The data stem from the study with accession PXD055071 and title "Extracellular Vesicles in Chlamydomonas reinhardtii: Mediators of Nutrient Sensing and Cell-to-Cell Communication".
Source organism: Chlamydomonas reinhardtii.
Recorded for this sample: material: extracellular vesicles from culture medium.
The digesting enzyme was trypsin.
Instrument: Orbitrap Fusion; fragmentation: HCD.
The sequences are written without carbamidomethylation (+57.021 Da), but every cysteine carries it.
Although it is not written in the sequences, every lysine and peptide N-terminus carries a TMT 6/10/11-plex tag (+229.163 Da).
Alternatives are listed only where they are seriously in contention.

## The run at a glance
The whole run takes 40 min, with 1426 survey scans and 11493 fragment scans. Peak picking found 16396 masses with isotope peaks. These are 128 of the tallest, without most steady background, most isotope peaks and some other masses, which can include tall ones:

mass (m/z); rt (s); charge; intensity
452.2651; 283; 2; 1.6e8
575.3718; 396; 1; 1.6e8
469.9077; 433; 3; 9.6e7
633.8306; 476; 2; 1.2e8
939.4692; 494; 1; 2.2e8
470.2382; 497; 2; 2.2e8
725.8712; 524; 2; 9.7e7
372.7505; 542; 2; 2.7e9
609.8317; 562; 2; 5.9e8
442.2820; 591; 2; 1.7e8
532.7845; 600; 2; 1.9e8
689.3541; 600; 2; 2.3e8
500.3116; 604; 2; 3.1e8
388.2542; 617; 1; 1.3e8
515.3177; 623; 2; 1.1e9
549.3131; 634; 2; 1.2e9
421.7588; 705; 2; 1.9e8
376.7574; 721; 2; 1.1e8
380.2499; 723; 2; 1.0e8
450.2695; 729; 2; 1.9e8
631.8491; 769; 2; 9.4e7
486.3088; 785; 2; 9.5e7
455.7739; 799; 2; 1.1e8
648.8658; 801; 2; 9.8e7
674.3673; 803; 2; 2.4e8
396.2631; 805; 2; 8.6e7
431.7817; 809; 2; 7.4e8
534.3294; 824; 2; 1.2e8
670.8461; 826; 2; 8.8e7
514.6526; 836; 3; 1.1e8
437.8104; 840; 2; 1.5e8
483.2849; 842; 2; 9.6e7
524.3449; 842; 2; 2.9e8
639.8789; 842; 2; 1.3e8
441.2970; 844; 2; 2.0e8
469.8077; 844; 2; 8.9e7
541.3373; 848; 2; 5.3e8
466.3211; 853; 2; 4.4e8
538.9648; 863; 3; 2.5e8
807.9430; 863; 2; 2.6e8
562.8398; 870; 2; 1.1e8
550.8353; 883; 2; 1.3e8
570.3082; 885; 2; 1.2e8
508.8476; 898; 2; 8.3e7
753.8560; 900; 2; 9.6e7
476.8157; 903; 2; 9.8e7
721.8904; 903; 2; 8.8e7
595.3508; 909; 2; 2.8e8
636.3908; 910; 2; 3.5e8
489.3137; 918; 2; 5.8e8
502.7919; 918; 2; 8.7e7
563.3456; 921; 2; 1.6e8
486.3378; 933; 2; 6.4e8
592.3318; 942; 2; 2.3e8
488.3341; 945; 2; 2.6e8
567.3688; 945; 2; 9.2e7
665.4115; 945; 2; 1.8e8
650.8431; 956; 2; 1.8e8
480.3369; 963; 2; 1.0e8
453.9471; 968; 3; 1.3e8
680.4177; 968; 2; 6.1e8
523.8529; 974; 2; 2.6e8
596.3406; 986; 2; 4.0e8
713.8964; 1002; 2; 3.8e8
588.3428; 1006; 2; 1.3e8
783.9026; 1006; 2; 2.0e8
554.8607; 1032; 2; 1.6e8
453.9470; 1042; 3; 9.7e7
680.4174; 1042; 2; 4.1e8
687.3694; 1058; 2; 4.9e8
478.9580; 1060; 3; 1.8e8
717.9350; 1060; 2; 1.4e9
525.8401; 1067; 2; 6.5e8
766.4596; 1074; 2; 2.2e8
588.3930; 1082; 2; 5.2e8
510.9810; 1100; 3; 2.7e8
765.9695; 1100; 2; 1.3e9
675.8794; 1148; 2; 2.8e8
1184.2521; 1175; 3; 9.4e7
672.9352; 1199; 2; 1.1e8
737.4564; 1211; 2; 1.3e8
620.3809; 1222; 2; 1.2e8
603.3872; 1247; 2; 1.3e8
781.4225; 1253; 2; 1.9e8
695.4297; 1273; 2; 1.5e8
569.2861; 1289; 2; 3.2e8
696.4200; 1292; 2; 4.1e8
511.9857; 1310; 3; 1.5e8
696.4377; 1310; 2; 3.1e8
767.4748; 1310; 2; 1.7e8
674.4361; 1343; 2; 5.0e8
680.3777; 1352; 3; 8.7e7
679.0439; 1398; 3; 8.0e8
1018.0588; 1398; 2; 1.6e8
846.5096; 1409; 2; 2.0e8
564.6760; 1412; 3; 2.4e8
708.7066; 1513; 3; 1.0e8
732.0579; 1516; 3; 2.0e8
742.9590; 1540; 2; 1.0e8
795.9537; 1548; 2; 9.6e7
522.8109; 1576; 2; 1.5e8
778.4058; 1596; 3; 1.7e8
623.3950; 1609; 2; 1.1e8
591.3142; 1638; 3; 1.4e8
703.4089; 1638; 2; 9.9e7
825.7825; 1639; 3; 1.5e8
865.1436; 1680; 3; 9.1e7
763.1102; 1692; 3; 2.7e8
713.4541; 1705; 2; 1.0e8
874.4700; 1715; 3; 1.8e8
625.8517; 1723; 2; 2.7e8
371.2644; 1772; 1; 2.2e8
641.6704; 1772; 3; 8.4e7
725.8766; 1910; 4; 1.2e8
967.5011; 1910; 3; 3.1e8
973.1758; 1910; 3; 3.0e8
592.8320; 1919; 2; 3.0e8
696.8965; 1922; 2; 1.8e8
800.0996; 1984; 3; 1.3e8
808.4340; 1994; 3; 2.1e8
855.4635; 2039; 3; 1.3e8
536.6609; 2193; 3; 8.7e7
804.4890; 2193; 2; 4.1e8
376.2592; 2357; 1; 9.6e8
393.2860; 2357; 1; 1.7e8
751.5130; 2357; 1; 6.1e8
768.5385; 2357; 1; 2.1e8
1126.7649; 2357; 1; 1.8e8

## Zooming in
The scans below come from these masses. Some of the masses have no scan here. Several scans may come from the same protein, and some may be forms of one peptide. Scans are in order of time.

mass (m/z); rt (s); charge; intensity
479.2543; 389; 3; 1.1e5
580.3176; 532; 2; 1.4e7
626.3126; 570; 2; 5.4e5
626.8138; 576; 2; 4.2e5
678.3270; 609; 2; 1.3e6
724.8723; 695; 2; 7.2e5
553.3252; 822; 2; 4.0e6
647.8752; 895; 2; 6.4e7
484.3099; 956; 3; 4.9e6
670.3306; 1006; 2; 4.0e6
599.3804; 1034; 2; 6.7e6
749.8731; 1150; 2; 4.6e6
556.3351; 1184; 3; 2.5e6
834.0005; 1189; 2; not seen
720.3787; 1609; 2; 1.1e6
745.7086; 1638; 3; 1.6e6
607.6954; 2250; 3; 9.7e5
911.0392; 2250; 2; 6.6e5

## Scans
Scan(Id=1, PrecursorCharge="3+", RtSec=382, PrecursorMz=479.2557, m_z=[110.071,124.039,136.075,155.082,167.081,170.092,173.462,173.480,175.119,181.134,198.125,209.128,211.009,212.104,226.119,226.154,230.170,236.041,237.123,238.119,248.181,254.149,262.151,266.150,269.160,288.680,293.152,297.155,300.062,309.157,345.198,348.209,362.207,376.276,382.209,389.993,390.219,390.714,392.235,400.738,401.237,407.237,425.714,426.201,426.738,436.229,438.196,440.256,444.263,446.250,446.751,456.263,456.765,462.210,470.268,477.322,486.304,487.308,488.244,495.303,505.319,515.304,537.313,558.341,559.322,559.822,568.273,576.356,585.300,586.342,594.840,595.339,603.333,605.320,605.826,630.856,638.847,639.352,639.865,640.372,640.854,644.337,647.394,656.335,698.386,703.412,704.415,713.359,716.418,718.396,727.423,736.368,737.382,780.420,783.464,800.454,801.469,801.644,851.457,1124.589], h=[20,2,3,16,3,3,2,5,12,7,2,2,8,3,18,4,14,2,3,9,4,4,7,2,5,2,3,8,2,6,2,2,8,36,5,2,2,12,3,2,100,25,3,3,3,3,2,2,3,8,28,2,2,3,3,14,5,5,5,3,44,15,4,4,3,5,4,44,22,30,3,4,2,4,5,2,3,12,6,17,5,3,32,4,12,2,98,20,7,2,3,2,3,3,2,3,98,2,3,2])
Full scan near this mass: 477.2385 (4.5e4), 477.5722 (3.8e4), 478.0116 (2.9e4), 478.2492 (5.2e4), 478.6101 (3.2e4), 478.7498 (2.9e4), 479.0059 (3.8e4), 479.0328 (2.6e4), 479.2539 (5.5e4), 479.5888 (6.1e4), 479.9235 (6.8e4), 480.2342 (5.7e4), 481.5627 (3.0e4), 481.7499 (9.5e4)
ID: DVAAHGAPPESR, confident, 99%
Matched peaks: 175.119 [y1], 262.151 [y2], 488.244 [y4], 585.300 [y5], 293.152 [y5^2+], 656.335 [y6], 713.359 [y7], 425.714 [y8^2+], 345.198 [b1], 444.263 [b2], 515.304 [b3], 586.342 [b4], 362.207 [b5^2+], 780.420 [b6], 390.714 [b6^2+], 851.457 [b7], 568.273 [y5-NH3], 487.308 [a3], 558.341 [a4], 110.071 [Imm-H], 230.170 [cleaved tag]

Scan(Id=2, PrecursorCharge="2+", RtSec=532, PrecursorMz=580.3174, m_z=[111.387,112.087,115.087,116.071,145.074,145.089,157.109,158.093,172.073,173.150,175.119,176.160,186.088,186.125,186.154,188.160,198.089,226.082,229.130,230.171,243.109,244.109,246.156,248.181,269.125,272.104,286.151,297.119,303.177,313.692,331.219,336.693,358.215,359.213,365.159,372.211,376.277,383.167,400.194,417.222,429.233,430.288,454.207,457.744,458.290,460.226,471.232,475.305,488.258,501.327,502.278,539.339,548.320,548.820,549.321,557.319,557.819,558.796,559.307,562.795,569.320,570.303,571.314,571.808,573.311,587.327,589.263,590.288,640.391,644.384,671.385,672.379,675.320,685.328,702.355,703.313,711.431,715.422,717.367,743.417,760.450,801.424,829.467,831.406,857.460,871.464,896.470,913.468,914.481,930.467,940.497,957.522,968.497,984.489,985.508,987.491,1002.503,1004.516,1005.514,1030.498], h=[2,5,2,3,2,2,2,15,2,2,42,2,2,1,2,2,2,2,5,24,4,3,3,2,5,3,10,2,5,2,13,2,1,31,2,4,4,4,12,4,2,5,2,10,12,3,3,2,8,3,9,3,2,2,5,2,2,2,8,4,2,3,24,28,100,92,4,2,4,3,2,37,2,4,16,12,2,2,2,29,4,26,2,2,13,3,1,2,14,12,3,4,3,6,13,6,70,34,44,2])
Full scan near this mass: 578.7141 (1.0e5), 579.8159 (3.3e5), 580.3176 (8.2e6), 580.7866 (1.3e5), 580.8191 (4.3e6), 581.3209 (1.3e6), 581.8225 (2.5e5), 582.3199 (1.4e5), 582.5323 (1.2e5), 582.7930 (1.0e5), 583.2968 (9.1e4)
ID: EVDVANGAR, confident, 99%
Matched peaks: 175.119 [y1], 246.156 [y2], 303.177 [y3], 417.222 [y4], 488.258 [y5], 587.327 [y6], 702.355 [y7], 801.424 [y8], 359.213 [b1], 573.311 [b3], 672.379 [b4], 743.417 [b5], 857.460 [b6], 914.481 [b7], 157.109 [y1-H2O], 158.093 [y1-NH3], 229.130 [y2-NH3], 286.151 [y3-NH3], 400.194 [y4-NH3], 471.232 [y5-NH3], 570.303 [y6-NH3], 685.328 [y7-NH3], 896.470 [b7-H2O], 968.497 [b8-NH3], 331.219 [a1], 430.288 [a2], 644.384 [a4], 715.422 [a5], 829.467 [a6], 571.314 [precursor-H2O^2+], 571.808 [precursor-NH3^2+], 172.073 [int. NG], 186.088 [int. AN], 243.109 [int. ANG], 112.087 [Imm-R-NH3], 230.171 [cleaved tag]

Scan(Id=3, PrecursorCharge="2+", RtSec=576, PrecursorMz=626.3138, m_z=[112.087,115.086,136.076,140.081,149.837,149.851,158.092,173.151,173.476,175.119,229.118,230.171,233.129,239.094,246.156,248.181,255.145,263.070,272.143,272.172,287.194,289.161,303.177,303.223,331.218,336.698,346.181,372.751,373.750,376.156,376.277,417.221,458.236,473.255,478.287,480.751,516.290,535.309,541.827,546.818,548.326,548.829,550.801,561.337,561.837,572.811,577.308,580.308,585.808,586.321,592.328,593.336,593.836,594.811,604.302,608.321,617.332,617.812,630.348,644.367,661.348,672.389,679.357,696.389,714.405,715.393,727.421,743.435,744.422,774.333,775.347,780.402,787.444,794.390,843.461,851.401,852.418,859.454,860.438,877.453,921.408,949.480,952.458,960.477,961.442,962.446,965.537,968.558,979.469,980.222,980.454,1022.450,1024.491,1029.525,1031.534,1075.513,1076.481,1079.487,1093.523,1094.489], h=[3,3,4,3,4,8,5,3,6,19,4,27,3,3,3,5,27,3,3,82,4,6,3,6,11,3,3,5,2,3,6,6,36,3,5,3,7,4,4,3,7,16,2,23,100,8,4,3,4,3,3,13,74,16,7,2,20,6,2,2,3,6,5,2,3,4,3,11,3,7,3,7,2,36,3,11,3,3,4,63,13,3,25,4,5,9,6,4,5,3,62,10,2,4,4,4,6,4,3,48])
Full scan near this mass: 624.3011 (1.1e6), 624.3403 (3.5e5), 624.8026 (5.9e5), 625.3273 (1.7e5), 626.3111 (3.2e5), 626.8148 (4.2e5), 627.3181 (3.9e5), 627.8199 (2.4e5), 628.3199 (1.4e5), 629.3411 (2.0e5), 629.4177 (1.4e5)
ID: TFGGSDGEPR, confident, 98%
Matched peaks: 175.119 [y1], 272.172 [y2], 458.236 [y4], 774.333 [y8], 921.408 [y9], 331.218 [b1], 478.287 [b2], 535.309 [b3], 592.328 [b4], 679.357 [b5], 794.390 [b6], 980.454 [b8], 158.092 [y1-NH3], 255.145 [y2-NH3], 661.348 [b5-H2O], 962.446 [b8-H2O], 303.223 [a1], 952.458 [a8], 112.087 [Imm-R-NH3], 230.171 [cleaved tag]

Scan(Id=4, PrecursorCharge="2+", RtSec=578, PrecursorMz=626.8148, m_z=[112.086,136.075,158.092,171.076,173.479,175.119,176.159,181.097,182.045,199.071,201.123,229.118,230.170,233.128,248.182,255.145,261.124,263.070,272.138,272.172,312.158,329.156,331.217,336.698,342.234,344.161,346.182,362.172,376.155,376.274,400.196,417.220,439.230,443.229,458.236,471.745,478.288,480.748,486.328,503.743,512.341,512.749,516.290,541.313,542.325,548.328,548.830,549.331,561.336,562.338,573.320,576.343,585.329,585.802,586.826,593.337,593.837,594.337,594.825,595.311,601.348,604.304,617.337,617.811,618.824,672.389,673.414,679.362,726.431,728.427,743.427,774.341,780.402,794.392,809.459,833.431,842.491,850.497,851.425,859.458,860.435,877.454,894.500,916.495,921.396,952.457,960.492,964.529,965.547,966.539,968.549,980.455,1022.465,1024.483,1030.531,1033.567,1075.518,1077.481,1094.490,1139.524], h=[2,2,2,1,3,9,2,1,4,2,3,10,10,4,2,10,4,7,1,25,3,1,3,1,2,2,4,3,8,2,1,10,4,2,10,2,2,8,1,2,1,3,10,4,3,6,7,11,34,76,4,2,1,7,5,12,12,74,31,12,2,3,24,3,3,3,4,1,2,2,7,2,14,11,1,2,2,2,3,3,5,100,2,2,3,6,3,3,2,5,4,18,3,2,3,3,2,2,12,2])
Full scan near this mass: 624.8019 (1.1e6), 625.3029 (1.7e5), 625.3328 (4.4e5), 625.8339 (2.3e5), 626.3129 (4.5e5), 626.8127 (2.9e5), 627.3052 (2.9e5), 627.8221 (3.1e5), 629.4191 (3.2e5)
ID: TFGGSDGEPR as its M+1 isotope, probable, 85%; anything else, unlikely, 15%
Matched peaks: 175.119 [y1], 272.172 [y2], 458.236 [y4], 774.341 [y8], 921.396 [y9], 331.217 [b1], 478.288 [b2], 679.362 [b5], 794.392 [b6], 980.455 [b8], 158.092 [y1-NH3], 255.145 [y2-NH3], 952.457 [a8], 112.086 [Imm-R-NH3], 230.170 [cleaved tag]

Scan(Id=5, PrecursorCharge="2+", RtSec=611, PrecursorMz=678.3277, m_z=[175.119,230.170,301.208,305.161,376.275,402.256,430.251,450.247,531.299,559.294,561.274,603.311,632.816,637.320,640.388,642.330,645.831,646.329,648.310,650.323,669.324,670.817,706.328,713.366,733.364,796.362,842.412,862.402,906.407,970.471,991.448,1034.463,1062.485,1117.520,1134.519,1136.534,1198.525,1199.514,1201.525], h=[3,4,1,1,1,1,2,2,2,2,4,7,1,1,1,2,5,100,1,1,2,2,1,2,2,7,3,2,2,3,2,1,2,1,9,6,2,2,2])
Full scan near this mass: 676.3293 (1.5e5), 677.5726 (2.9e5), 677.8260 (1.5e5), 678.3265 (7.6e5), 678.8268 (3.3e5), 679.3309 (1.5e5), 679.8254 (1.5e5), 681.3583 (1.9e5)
ID: AEEM(+15.99)AEQFR, probable, 90%
Matched peaks: 175.119 [y1], 450.247 [y3], 650.323 [y5], 301.208 [b1], 430.251 [b2], 559.294 [b3], 706.328 [b4], 906.407 [b6], 1034.463 [b7], 305.161 [y2-NH3], 561.274 [y4-H2O], 733.364 [y6-CH4SO], 862.402 [y7-CH4SO], 991.448 [y8-CH4SO], 642.330 [b4-CH4SO], 713.366 [b5-CH4SO], 842.412 [b6-CH4SO], 970.471 [b7-CH4SO], 402.256 [a2], 531.299 [a3], 646.329 [precursor-CH4SO^2+], 669.324 [precursor-H2O^2+], 230.170 [cleaved tag]

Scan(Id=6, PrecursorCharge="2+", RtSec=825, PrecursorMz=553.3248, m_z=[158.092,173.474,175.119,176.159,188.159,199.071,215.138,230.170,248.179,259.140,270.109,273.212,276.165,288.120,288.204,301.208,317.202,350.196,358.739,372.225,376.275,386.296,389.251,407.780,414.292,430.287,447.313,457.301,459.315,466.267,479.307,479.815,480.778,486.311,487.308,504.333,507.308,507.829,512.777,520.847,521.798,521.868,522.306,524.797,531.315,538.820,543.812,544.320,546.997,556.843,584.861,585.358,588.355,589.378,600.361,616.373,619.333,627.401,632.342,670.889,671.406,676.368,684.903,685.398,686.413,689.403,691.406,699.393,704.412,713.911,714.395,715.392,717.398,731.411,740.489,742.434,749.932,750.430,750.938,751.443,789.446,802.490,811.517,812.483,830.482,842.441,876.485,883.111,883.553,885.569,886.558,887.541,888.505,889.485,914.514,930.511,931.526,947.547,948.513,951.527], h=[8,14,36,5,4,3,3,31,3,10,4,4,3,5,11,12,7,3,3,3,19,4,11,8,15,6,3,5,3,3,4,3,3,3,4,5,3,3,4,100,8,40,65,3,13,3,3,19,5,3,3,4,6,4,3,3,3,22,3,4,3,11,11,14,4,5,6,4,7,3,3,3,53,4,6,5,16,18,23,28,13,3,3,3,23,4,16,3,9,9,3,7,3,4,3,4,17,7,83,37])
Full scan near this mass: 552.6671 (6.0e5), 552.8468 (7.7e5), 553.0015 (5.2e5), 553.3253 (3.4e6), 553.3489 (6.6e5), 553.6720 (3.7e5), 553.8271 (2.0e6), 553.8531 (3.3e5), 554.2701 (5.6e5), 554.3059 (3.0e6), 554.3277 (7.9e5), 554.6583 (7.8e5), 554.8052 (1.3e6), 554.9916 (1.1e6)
ID: SIGTELTR, confident, 99%
Matched peaks: 175.119 [y1], 276.165 [y2], 389.251 [y3], 676.368 [y6], 789.446 [y7], 317.202 [b1], 430.287 [b2], 487.308 [b3], 588.355 [b4], 717.398 [b5], 830.482 [b6], 931.526 [b7], 158.092 [y1-NH3], 259.140 [y2-NH3], 372.225 [y3-NH3], 699.393 [b5-H2O], 459.315 [a3], 689.403 [a5], 802.490 [a6], 544.320 [precursor-H2O^2+], 270.109 [int. GTE-H2O], 288.120 [int. GTE], 230.170 [cleaved tag]

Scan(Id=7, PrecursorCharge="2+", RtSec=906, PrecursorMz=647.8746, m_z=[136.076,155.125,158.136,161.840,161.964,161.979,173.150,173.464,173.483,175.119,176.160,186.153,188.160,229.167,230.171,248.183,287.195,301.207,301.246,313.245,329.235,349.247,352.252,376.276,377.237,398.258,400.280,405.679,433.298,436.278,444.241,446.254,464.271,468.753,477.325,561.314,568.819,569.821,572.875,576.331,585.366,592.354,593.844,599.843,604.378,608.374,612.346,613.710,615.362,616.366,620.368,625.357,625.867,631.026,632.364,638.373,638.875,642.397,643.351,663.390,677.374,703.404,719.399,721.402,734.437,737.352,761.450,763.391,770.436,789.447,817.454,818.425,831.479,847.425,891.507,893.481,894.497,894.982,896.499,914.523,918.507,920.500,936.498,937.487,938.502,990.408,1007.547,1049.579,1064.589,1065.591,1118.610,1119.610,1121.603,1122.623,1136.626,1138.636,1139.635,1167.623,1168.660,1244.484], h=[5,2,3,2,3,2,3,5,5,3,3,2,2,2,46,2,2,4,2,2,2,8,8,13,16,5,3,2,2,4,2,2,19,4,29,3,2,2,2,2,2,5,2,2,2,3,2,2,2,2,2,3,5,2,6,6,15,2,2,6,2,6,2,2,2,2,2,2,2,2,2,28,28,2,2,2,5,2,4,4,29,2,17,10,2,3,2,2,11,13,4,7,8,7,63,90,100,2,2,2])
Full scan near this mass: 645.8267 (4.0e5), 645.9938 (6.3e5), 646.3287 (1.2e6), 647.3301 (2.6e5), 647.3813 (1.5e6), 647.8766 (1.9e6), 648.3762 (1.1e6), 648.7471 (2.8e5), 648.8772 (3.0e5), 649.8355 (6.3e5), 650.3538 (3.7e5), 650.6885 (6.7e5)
ID: FSPAADTK, confident, 99%
Matched peaks: 376.276 [y1], 477.325 [y2], 592.354 [y3], 663.390 [y4], 734.437 [y5], 831.479 [y6], 918.507 [y7], 377.237 [b1], 464.271 [b2], 561.314 [b3], 632.364 [b4], 703.404 [b5], 818.425 [b6], 446.254 [b2-H2O], 349.247 [a1], 436.278 [a2], 638.875 [precursor-H2O^2+], 230.171 [cleaved tag]

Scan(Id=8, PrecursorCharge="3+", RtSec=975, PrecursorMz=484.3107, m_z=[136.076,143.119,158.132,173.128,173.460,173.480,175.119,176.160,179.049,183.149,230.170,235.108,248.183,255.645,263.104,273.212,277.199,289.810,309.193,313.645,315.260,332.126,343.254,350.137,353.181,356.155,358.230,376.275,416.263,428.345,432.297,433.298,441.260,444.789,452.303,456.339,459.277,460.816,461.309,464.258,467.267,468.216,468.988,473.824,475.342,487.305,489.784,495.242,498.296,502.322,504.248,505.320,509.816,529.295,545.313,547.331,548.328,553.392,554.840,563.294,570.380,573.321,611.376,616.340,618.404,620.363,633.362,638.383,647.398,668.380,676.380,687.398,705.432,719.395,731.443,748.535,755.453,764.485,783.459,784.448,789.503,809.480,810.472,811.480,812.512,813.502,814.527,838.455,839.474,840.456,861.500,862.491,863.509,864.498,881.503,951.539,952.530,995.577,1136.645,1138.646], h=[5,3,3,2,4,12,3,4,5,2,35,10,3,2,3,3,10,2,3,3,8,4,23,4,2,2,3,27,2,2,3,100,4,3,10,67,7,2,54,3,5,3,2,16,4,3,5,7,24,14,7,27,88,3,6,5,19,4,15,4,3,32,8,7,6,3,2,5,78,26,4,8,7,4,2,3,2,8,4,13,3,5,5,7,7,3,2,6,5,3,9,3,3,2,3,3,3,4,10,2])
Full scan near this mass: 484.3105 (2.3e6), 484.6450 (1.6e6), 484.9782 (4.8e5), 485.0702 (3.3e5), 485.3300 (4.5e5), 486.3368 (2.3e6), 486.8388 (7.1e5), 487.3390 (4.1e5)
ID: ILPPPRN(+0.98)GK, confident, 99%
Matched peaks: 376.275 [y1], 433.298 [y2], 548.328 [y3], 995.577 [y7], 498.296 [y7^2+], 554.840 [y8^2+], 343.254 [b1], 456.339 [b2], 553.392 [b3], 452.303 [b6^2+], 509.816 [b7^2+], 687.398 [y4-NH3], 784.448 [y5-NH3], 881.503 [y6-NH3], 441.260 [y6-NH3^2+], 489.784 [y7-NH3^2+], 315.260 [a1], 428.345 [a2], 563.294 [int. PPPRN(+0.98)], 230.170 [cleaved tag]

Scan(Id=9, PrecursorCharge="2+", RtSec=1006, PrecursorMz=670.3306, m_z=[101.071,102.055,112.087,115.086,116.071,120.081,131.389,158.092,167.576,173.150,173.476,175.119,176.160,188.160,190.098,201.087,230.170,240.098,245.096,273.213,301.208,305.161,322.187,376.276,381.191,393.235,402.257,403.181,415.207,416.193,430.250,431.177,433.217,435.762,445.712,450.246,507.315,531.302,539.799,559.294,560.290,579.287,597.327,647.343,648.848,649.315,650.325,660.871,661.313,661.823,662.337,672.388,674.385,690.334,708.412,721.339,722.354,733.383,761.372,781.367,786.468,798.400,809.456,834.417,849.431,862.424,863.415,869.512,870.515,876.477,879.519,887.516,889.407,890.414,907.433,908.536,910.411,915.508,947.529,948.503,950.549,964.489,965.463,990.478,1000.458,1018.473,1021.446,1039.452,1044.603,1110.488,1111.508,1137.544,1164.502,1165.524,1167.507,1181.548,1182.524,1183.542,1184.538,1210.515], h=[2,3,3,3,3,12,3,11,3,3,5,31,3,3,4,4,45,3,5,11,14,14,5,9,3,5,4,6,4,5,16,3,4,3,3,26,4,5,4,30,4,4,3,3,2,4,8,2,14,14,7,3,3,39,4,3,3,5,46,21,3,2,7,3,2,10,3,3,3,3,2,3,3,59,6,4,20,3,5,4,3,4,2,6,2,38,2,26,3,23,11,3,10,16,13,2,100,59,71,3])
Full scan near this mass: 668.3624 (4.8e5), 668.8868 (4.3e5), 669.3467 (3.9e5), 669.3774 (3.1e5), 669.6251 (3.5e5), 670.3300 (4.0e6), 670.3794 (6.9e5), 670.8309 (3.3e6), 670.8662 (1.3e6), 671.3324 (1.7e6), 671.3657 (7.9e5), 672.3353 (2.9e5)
Compared with scan 5, the neutral mass is about 15.99 Da lighter. Shared peaks include that scan's b1, b2, b3, y1, y3 and y5. Moved by the same mass: that scan's b4 to 690.334, b6 to 890.414, b7 to 1018.473.
ID: AEEMAEQFR, confident, 99%
Matched peaks: 175.119 [y1], 322.187 [y2], 450.246 [y3], 579.287 [y4], 650.325 [y5], 781.367 [y6], 910.411 [y7], 1039.452 [y8], 301.208 [b1], 430.250 [b2], 559.294 [b3], 690.334 [b4], 761.372 [b5], 890.414 [b6], 1018.473 [b7], 158.092 [y1-NH3], 305.161 [y2-NH3], 433.217 [y3-NH3], 1021.446 [y8-H2O], 1000.458 [b7-H2O], 273.213 [a1], 402.257 [a2], 531.302 [a3], 662.337 [a4], 862.424 [a6], 990.478 [a7], 661.823 [precursor-NH3^2+], 201.087 [int. AE], 101.071 [Imm-Q], 102.055 [Imm-E], 112.087 [Imm-R-NH3], 120.081 [Imm-F], 230.170 [cleaved tag]

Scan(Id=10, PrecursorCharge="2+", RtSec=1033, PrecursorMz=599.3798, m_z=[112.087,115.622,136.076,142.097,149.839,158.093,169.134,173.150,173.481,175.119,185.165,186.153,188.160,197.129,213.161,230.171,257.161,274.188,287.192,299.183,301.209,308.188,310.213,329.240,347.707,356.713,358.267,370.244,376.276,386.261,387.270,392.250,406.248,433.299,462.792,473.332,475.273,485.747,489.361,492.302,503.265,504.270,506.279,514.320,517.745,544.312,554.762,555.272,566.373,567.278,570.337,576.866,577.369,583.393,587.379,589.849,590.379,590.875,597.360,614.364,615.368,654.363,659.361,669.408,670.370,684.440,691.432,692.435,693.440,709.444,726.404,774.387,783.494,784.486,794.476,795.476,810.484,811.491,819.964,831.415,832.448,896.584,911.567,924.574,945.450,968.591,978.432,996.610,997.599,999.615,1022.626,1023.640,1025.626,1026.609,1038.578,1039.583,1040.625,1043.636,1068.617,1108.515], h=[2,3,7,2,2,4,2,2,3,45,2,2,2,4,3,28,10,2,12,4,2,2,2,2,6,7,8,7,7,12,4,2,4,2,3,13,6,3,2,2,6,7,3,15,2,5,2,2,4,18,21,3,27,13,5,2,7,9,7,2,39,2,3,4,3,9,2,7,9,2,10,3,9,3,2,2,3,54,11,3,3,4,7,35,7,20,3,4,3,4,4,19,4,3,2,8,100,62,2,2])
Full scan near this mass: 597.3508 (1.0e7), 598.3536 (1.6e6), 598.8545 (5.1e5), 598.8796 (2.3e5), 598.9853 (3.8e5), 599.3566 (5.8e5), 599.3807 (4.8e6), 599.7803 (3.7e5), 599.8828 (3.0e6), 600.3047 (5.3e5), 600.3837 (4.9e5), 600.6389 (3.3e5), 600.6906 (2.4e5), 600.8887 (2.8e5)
ID: GVQTPVIVR, confident, 99%
Matched peaks: 175.119 [y1], 274.188 [y2], 387.270 [y3], 583.393 [y5], 684.440 [y6], 911.567 [y8], 287.192 [b1], 386.261 [b2], 514.320 [b3], 615.368 [b4], 811.491 [b6], 924.574 [b7], 1023.640 [b8], 158.093 [y1-NH3], 257.161 [y2-NH3], 370.244 [y3-NH3], 795.476 [y7-NH3], 597.360 [b4-H2O], 358.267 [a2], 783.494 [a6], 590.379 [precursor-H2O^2+], 310.213 [int. PVI], 112.087 [Imm-R-NH3], 230.171 [cleaved tag]

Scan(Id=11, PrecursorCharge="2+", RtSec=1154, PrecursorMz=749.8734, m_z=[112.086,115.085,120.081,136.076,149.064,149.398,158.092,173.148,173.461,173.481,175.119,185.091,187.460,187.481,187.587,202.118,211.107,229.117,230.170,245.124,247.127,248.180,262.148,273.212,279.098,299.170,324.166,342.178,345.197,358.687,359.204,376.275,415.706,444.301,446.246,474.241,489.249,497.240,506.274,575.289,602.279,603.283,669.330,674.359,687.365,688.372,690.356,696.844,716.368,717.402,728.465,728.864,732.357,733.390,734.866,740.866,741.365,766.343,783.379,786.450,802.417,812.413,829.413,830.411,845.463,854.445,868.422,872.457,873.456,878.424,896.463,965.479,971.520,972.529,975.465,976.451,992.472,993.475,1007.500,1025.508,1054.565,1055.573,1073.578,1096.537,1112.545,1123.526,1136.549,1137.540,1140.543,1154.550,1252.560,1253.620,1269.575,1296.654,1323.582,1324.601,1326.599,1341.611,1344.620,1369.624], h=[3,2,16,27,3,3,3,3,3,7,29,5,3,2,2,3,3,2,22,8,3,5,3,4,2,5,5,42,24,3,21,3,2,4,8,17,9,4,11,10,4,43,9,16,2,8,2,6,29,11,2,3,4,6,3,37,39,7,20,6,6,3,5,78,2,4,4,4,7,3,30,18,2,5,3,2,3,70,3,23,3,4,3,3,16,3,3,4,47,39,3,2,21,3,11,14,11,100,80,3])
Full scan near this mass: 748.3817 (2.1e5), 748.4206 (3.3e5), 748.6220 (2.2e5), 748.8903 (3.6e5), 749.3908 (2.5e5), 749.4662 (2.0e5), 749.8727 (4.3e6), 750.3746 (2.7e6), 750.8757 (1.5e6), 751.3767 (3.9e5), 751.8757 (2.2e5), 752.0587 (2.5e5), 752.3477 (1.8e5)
ID: DEEINYFPSR, confident, 99%
Matched peaks: 175.119 [y1], 262.148 [y2], 359.204 [y3], 506.274 [y4], 669.330 [y5], 783.379 [y6], 896.463 [y7], 1025.508 [y8], 1154.550 [y9], 345.197 [b1], 474.241 [b2], 603.283 [b3], 716.368 [b4], 830.411 [b5], 993.475 [b6], 1140.543 [b7], 158.092 [y1-NH3], 245.124 [y2-NH3], 342.178 [y3-NH3], 489.249 [y4-NH3], 1007.500 [y8-H2O], 1136.549 [y9-H2O], 975.465 [b6-H2O], 976.451 [b6-NH3], 1123.526 [b7-NH3], 446.246 [a2], 575.289 [a3], 688.372 [a4], 802.417 [a5], 965.479 [a6], 1112.545 [a7], 740.866 [precursor-H2O^2+], 741.365 [precursor-NH3^2+], 185.091 [int. PS], 112.086 [Imm-R-NH3], 120.081 [Imm-F], 136.076 [Imm-Y], 230.170 [cleaved tag]

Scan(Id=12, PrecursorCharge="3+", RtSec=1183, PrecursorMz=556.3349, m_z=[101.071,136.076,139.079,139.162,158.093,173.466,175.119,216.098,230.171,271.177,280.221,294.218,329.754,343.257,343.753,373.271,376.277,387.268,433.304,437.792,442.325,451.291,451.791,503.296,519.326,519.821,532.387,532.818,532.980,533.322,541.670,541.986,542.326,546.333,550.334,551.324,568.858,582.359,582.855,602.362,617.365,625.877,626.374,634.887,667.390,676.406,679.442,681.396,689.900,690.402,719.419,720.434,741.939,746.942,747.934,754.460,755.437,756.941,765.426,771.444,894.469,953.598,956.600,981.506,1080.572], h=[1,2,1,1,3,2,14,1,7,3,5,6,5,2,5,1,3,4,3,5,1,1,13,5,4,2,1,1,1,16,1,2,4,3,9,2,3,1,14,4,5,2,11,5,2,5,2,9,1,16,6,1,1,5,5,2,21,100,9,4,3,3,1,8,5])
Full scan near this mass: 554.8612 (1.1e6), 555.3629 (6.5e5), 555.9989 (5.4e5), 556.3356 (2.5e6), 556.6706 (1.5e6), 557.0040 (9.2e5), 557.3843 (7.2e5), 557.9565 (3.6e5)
ID: KVSEYVSQLR, confident, 99%
Matched peaks: 175.119 [y1], 503.296 [y4], 602.362 [y5], 765.426 [y6], 894.469 [y7], 981.506 [y8], 1080.572 [y9], 294.218 [b1^2+], 343.753 [b2^2+], 387.268 [b3^2+], 451.791 [b4^2+], 533.322 [b5^2+], 582.855 [b6^2+], 626.374 [b7^2+], 690.402 [b8^2+], 746.942 [b9^2+], 158.093 [y1-NH3], 271.177 [y2-NH3], 617.365 [b7-H2O^2+], 681.396 [b8-H2O^2+], 550.334 [precursor-H2O^3+], 216.098 [int. SQ], 101.071 [Imm-Q], 136.076 [Imm-Y], 230.171 [cleaved tag]

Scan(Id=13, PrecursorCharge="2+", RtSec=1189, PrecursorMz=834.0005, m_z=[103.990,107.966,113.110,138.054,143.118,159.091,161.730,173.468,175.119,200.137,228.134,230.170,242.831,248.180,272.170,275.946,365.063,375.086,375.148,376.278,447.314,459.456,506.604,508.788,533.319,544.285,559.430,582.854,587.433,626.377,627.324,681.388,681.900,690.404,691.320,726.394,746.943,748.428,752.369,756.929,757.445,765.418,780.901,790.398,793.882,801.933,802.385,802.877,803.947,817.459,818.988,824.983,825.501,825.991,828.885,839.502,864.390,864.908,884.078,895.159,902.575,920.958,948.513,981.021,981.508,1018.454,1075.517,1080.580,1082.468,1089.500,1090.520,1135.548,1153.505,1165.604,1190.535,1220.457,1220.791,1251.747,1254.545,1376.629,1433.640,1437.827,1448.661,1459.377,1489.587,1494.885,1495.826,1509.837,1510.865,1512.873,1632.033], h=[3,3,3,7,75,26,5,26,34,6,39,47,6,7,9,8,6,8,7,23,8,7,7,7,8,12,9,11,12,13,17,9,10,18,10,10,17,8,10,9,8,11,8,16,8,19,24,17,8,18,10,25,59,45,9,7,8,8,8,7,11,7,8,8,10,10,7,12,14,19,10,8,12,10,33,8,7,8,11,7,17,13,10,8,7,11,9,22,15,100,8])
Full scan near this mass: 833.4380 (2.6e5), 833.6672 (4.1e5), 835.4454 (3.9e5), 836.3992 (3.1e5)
Same neutral mass as scan 12, at another charge and at about the same time. Shared peaks include that scan's b6^2+, b7^2+, b8^2+, b9^2+, y1, y6, y8 and y9.
ID: KVSEYVSQLR, confident, 99%
Matched peaks: 175.119 [y1], 765.418 [y6], 981.508 [y8], 1080.580 [y9], 587.433 [b1], 902.575 [b4], 533.319 [b5^2+], 582.854 [b6^2+], 1251.747 [b7], 626.377 [b7^2+], 690.404 [b8^2+], 746.943 [b9^2+], 681.388 [b8-H2O^2+], 681.900 [b8-NH3^2+], 559.430 [a1], 824.983 [precursor-H2O^2+], 825.501 [precursor-NH3^2+], 230.170 [cleaved tag]

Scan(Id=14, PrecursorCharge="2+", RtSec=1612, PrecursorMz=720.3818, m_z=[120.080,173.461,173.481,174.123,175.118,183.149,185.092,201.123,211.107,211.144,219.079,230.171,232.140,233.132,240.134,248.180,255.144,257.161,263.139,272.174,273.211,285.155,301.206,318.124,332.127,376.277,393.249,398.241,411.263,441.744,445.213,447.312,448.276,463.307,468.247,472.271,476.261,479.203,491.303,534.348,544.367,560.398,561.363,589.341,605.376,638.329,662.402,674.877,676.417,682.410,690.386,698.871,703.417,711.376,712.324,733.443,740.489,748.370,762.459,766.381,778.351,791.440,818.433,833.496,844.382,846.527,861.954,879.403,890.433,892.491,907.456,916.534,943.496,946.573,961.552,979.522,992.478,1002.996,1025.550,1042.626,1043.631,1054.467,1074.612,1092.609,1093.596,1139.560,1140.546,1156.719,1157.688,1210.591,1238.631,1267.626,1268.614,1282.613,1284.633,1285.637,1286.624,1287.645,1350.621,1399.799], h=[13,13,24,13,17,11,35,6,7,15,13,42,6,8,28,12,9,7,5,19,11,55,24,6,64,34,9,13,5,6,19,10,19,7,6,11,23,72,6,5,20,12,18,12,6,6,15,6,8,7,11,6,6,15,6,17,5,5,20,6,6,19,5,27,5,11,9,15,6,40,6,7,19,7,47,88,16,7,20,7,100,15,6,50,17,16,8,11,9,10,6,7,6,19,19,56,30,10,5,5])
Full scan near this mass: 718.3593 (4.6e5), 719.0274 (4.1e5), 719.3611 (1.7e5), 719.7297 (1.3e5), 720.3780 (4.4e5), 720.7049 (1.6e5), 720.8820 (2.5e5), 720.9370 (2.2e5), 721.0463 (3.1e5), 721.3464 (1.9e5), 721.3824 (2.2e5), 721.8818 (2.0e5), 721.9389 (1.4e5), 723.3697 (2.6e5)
ID: AFLTALDGSCR, confident, 99%
Matched peaks: 175.118 [y1], 479.203 [y4], 778.351 [y7], 879.403 [y8], 992.478 [y9], 1139.560 [y10], 301.206 [b1], 448.276 [b2], 561.363 [b3], 662.402 [b4], 733.443 [b5], 846.527 [b6], 961.552 [b7], 318.124 [y2-NH3], 273.211 [a1], 711.376 [precursor-H2O^2+], 120.080 [Imm-F], 230.171 [cleaved tag]

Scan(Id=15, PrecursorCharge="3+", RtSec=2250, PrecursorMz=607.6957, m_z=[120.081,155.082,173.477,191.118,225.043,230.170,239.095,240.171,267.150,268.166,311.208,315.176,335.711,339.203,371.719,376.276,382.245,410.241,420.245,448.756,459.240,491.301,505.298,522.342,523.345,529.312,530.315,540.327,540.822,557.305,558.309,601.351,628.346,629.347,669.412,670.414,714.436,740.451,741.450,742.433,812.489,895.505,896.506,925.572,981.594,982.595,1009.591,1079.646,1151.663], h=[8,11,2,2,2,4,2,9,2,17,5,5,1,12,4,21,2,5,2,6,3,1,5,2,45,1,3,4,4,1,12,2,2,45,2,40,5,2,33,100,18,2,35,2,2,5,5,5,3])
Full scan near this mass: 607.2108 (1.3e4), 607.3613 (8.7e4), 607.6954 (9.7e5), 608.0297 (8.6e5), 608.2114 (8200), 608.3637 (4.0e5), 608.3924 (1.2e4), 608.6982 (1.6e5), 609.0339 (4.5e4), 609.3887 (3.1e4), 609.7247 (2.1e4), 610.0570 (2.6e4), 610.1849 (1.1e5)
ID: DNVALPGLAAFFK, confident, 99%
Matched peaks: 376.276 [y1], 523.345 [y2], 670.414 [y3], 335.711 [y3^2+], 741.450 [y4], 812.489 [y5], 925.572 [y6], 982.595 [y7], 1079.646 [y8], 540.327 [y8^2+], 459.240 [b2], 558.309 [b3], 629.347 [b4], 742.433 [b5], 896.506 [b7], 1009.591 [b8], 1151.663 [b10], 530.315 [a3], 601.351 [a4], 714.436 [a5], 981.594 [a8], 155.082 [int. PG], 268.166 [int. LPG], 339.203 [int. ALPG], 410.241 [int. PGLAA], 557.305 [int. PGLAAF], 120.081 [Imm-F], 230.170 [cleaved tag]

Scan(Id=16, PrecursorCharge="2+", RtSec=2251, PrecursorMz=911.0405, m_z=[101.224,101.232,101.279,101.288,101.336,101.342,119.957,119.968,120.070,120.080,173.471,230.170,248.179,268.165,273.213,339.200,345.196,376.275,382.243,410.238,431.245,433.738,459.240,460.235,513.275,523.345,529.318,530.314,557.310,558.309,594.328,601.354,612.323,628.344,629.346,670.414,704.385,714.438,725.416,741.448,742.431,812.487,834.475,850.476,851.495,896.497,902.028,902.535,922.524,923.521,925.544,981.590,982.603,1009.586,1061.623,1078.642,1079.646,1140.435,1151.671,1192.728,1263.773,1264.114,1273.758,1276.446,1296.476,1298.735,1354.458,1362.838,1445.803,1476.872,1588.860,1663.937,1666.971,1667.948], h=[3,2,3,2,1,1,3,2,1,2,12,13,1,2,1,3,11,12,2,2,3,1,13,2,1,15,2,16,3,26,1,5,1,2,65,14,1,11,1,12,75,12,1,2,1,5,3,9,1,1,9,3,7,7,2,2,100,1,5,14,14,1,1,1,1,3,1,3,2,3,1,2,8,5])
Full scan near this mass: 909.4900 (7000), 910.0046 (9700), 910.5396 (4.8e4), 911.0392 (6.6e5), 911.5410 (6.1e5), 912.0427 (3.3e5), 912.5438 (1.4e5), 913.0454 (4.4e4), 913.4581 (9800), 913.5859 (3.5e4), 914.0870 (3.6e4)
Same neutral mass as scan 15, in a different charge state and at about the same time. The peaks in common include scan 15's b10, y1, y2, y3, y4, y5, y7 and y8.
ID: DNVALPGLAAFFK, confident, 99%
Matched peaks: 376.275 [y1], 523.345 [y2], 670.414 [y3], 741.448 [y4], 812.487 [y5], 982.603 [y7], 1079.646 [y8], 1192.728 [y9], 1263.773 [y10], 1362.838 [y11], 1476.872 [y12], 345.196 [b1], 459.240 [b2], 558.309 [b3], 629.346 [b4], 742.431 [b5], 896.497 [b7], 1009.586 [b8], 1151.671 [b10], 1298.735 [b11], 1445.803 [b12], 612.323 [b4-NH3], 431.245 [a2], 530.314 [a3], 601.354 [a4], 714.438 [a5], 981.590 [a8], 902.028 [precursor-H2O^2+], 902.535 [precursor-NH3^2+], 268.165 [int. LPG], 339.200 [int. ALPG], 410.238 [int. PGLAA], 557.310 [int. PGLAAF], 120.080 [Imm-F], 230.170 [cleaved tag]

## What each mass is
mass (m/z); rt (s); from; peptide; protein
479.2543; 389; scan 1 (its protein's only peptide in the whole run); DVAAHGAPPESR; acylaminoacyl-peptidase (A0A2K3DSH4) (rests on one peptide)
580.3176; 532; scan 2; EVDVANGAR; 40S ribosomal protein S7 (A8JGI9)
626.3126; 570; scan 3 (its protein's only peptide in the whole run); TFGGSDGEPR; AB hydrolase-1 domain-containing protein (A0A2K3D4B7) (rests on one peptide)
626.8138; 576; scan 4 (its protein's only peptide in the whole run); TFGGSDGEPR as its M+1 isotope; AB hydrolase-1 domain-containing protein (A0A2K3D4B7) (rests on one peptide)
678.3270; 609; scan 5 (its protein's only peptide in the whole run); AEEM(+15.99)AEQFR; Ribosomal protein S1 homologue (Q70DX8) (rests on one peptide)
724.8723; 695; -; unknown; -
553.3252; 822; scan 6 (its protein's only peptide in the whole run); SIGTELTR; V-type proton ATPase subunit (A8IDY0) (rests on one peptide)
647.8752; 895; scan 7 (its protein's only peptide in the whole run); FSPAADTK; Uncharacterized protein (A8J3V5) (rests on one peptide)
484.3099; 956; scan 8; ILPPPRN(+0.98)GK; 40S ribosomal protein S7 (A8JGI9)
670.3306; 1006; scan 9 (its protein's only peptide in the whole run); AEEMAEQFR; Ribosomal protein S1 homologue (Q70DX8) (rests on one peptide)
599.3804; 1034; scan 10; GVQTPVIVR; Catalase (A8J537)
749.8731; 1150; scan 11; DEEINYFPSR; Catalase (A8J537)
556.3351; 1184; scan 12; KVSEYVSQLR; Fer1
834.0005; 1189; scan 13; KVSEYVSQLR; Fer1
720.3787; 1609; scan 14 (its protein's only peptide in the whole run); AFLTALDGSCR; Porphobilinogen deaminase, chloroplastic (A8JFB1) (rests on one peptide)
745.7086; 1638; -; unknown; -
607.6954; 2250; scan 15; DNVALPGLAAFFK; Fer1
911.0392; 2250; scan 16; DNVALPGLAAFFK; Fer1

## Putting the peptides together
- Scans 2 and 8: 2 peptides of 40S ribosomal protein S7 (CHLRE_12g498900v5, A8JGI9). These scans cover residues 52-60 and 103-111 of its 194 residues.
- Scans 10 and 11: 2 peptides of Catalase (CHLRE_09g417150v5, A8J537). These scans cover residues 94-102 and 387-396 of its 493 residues.
- Scans 12, 13, 15 and 16: 2 peptides of Ferritin (Fer1, Q8LRU1). These scans cover residues 108-120 and 215-224 of its 249 residues.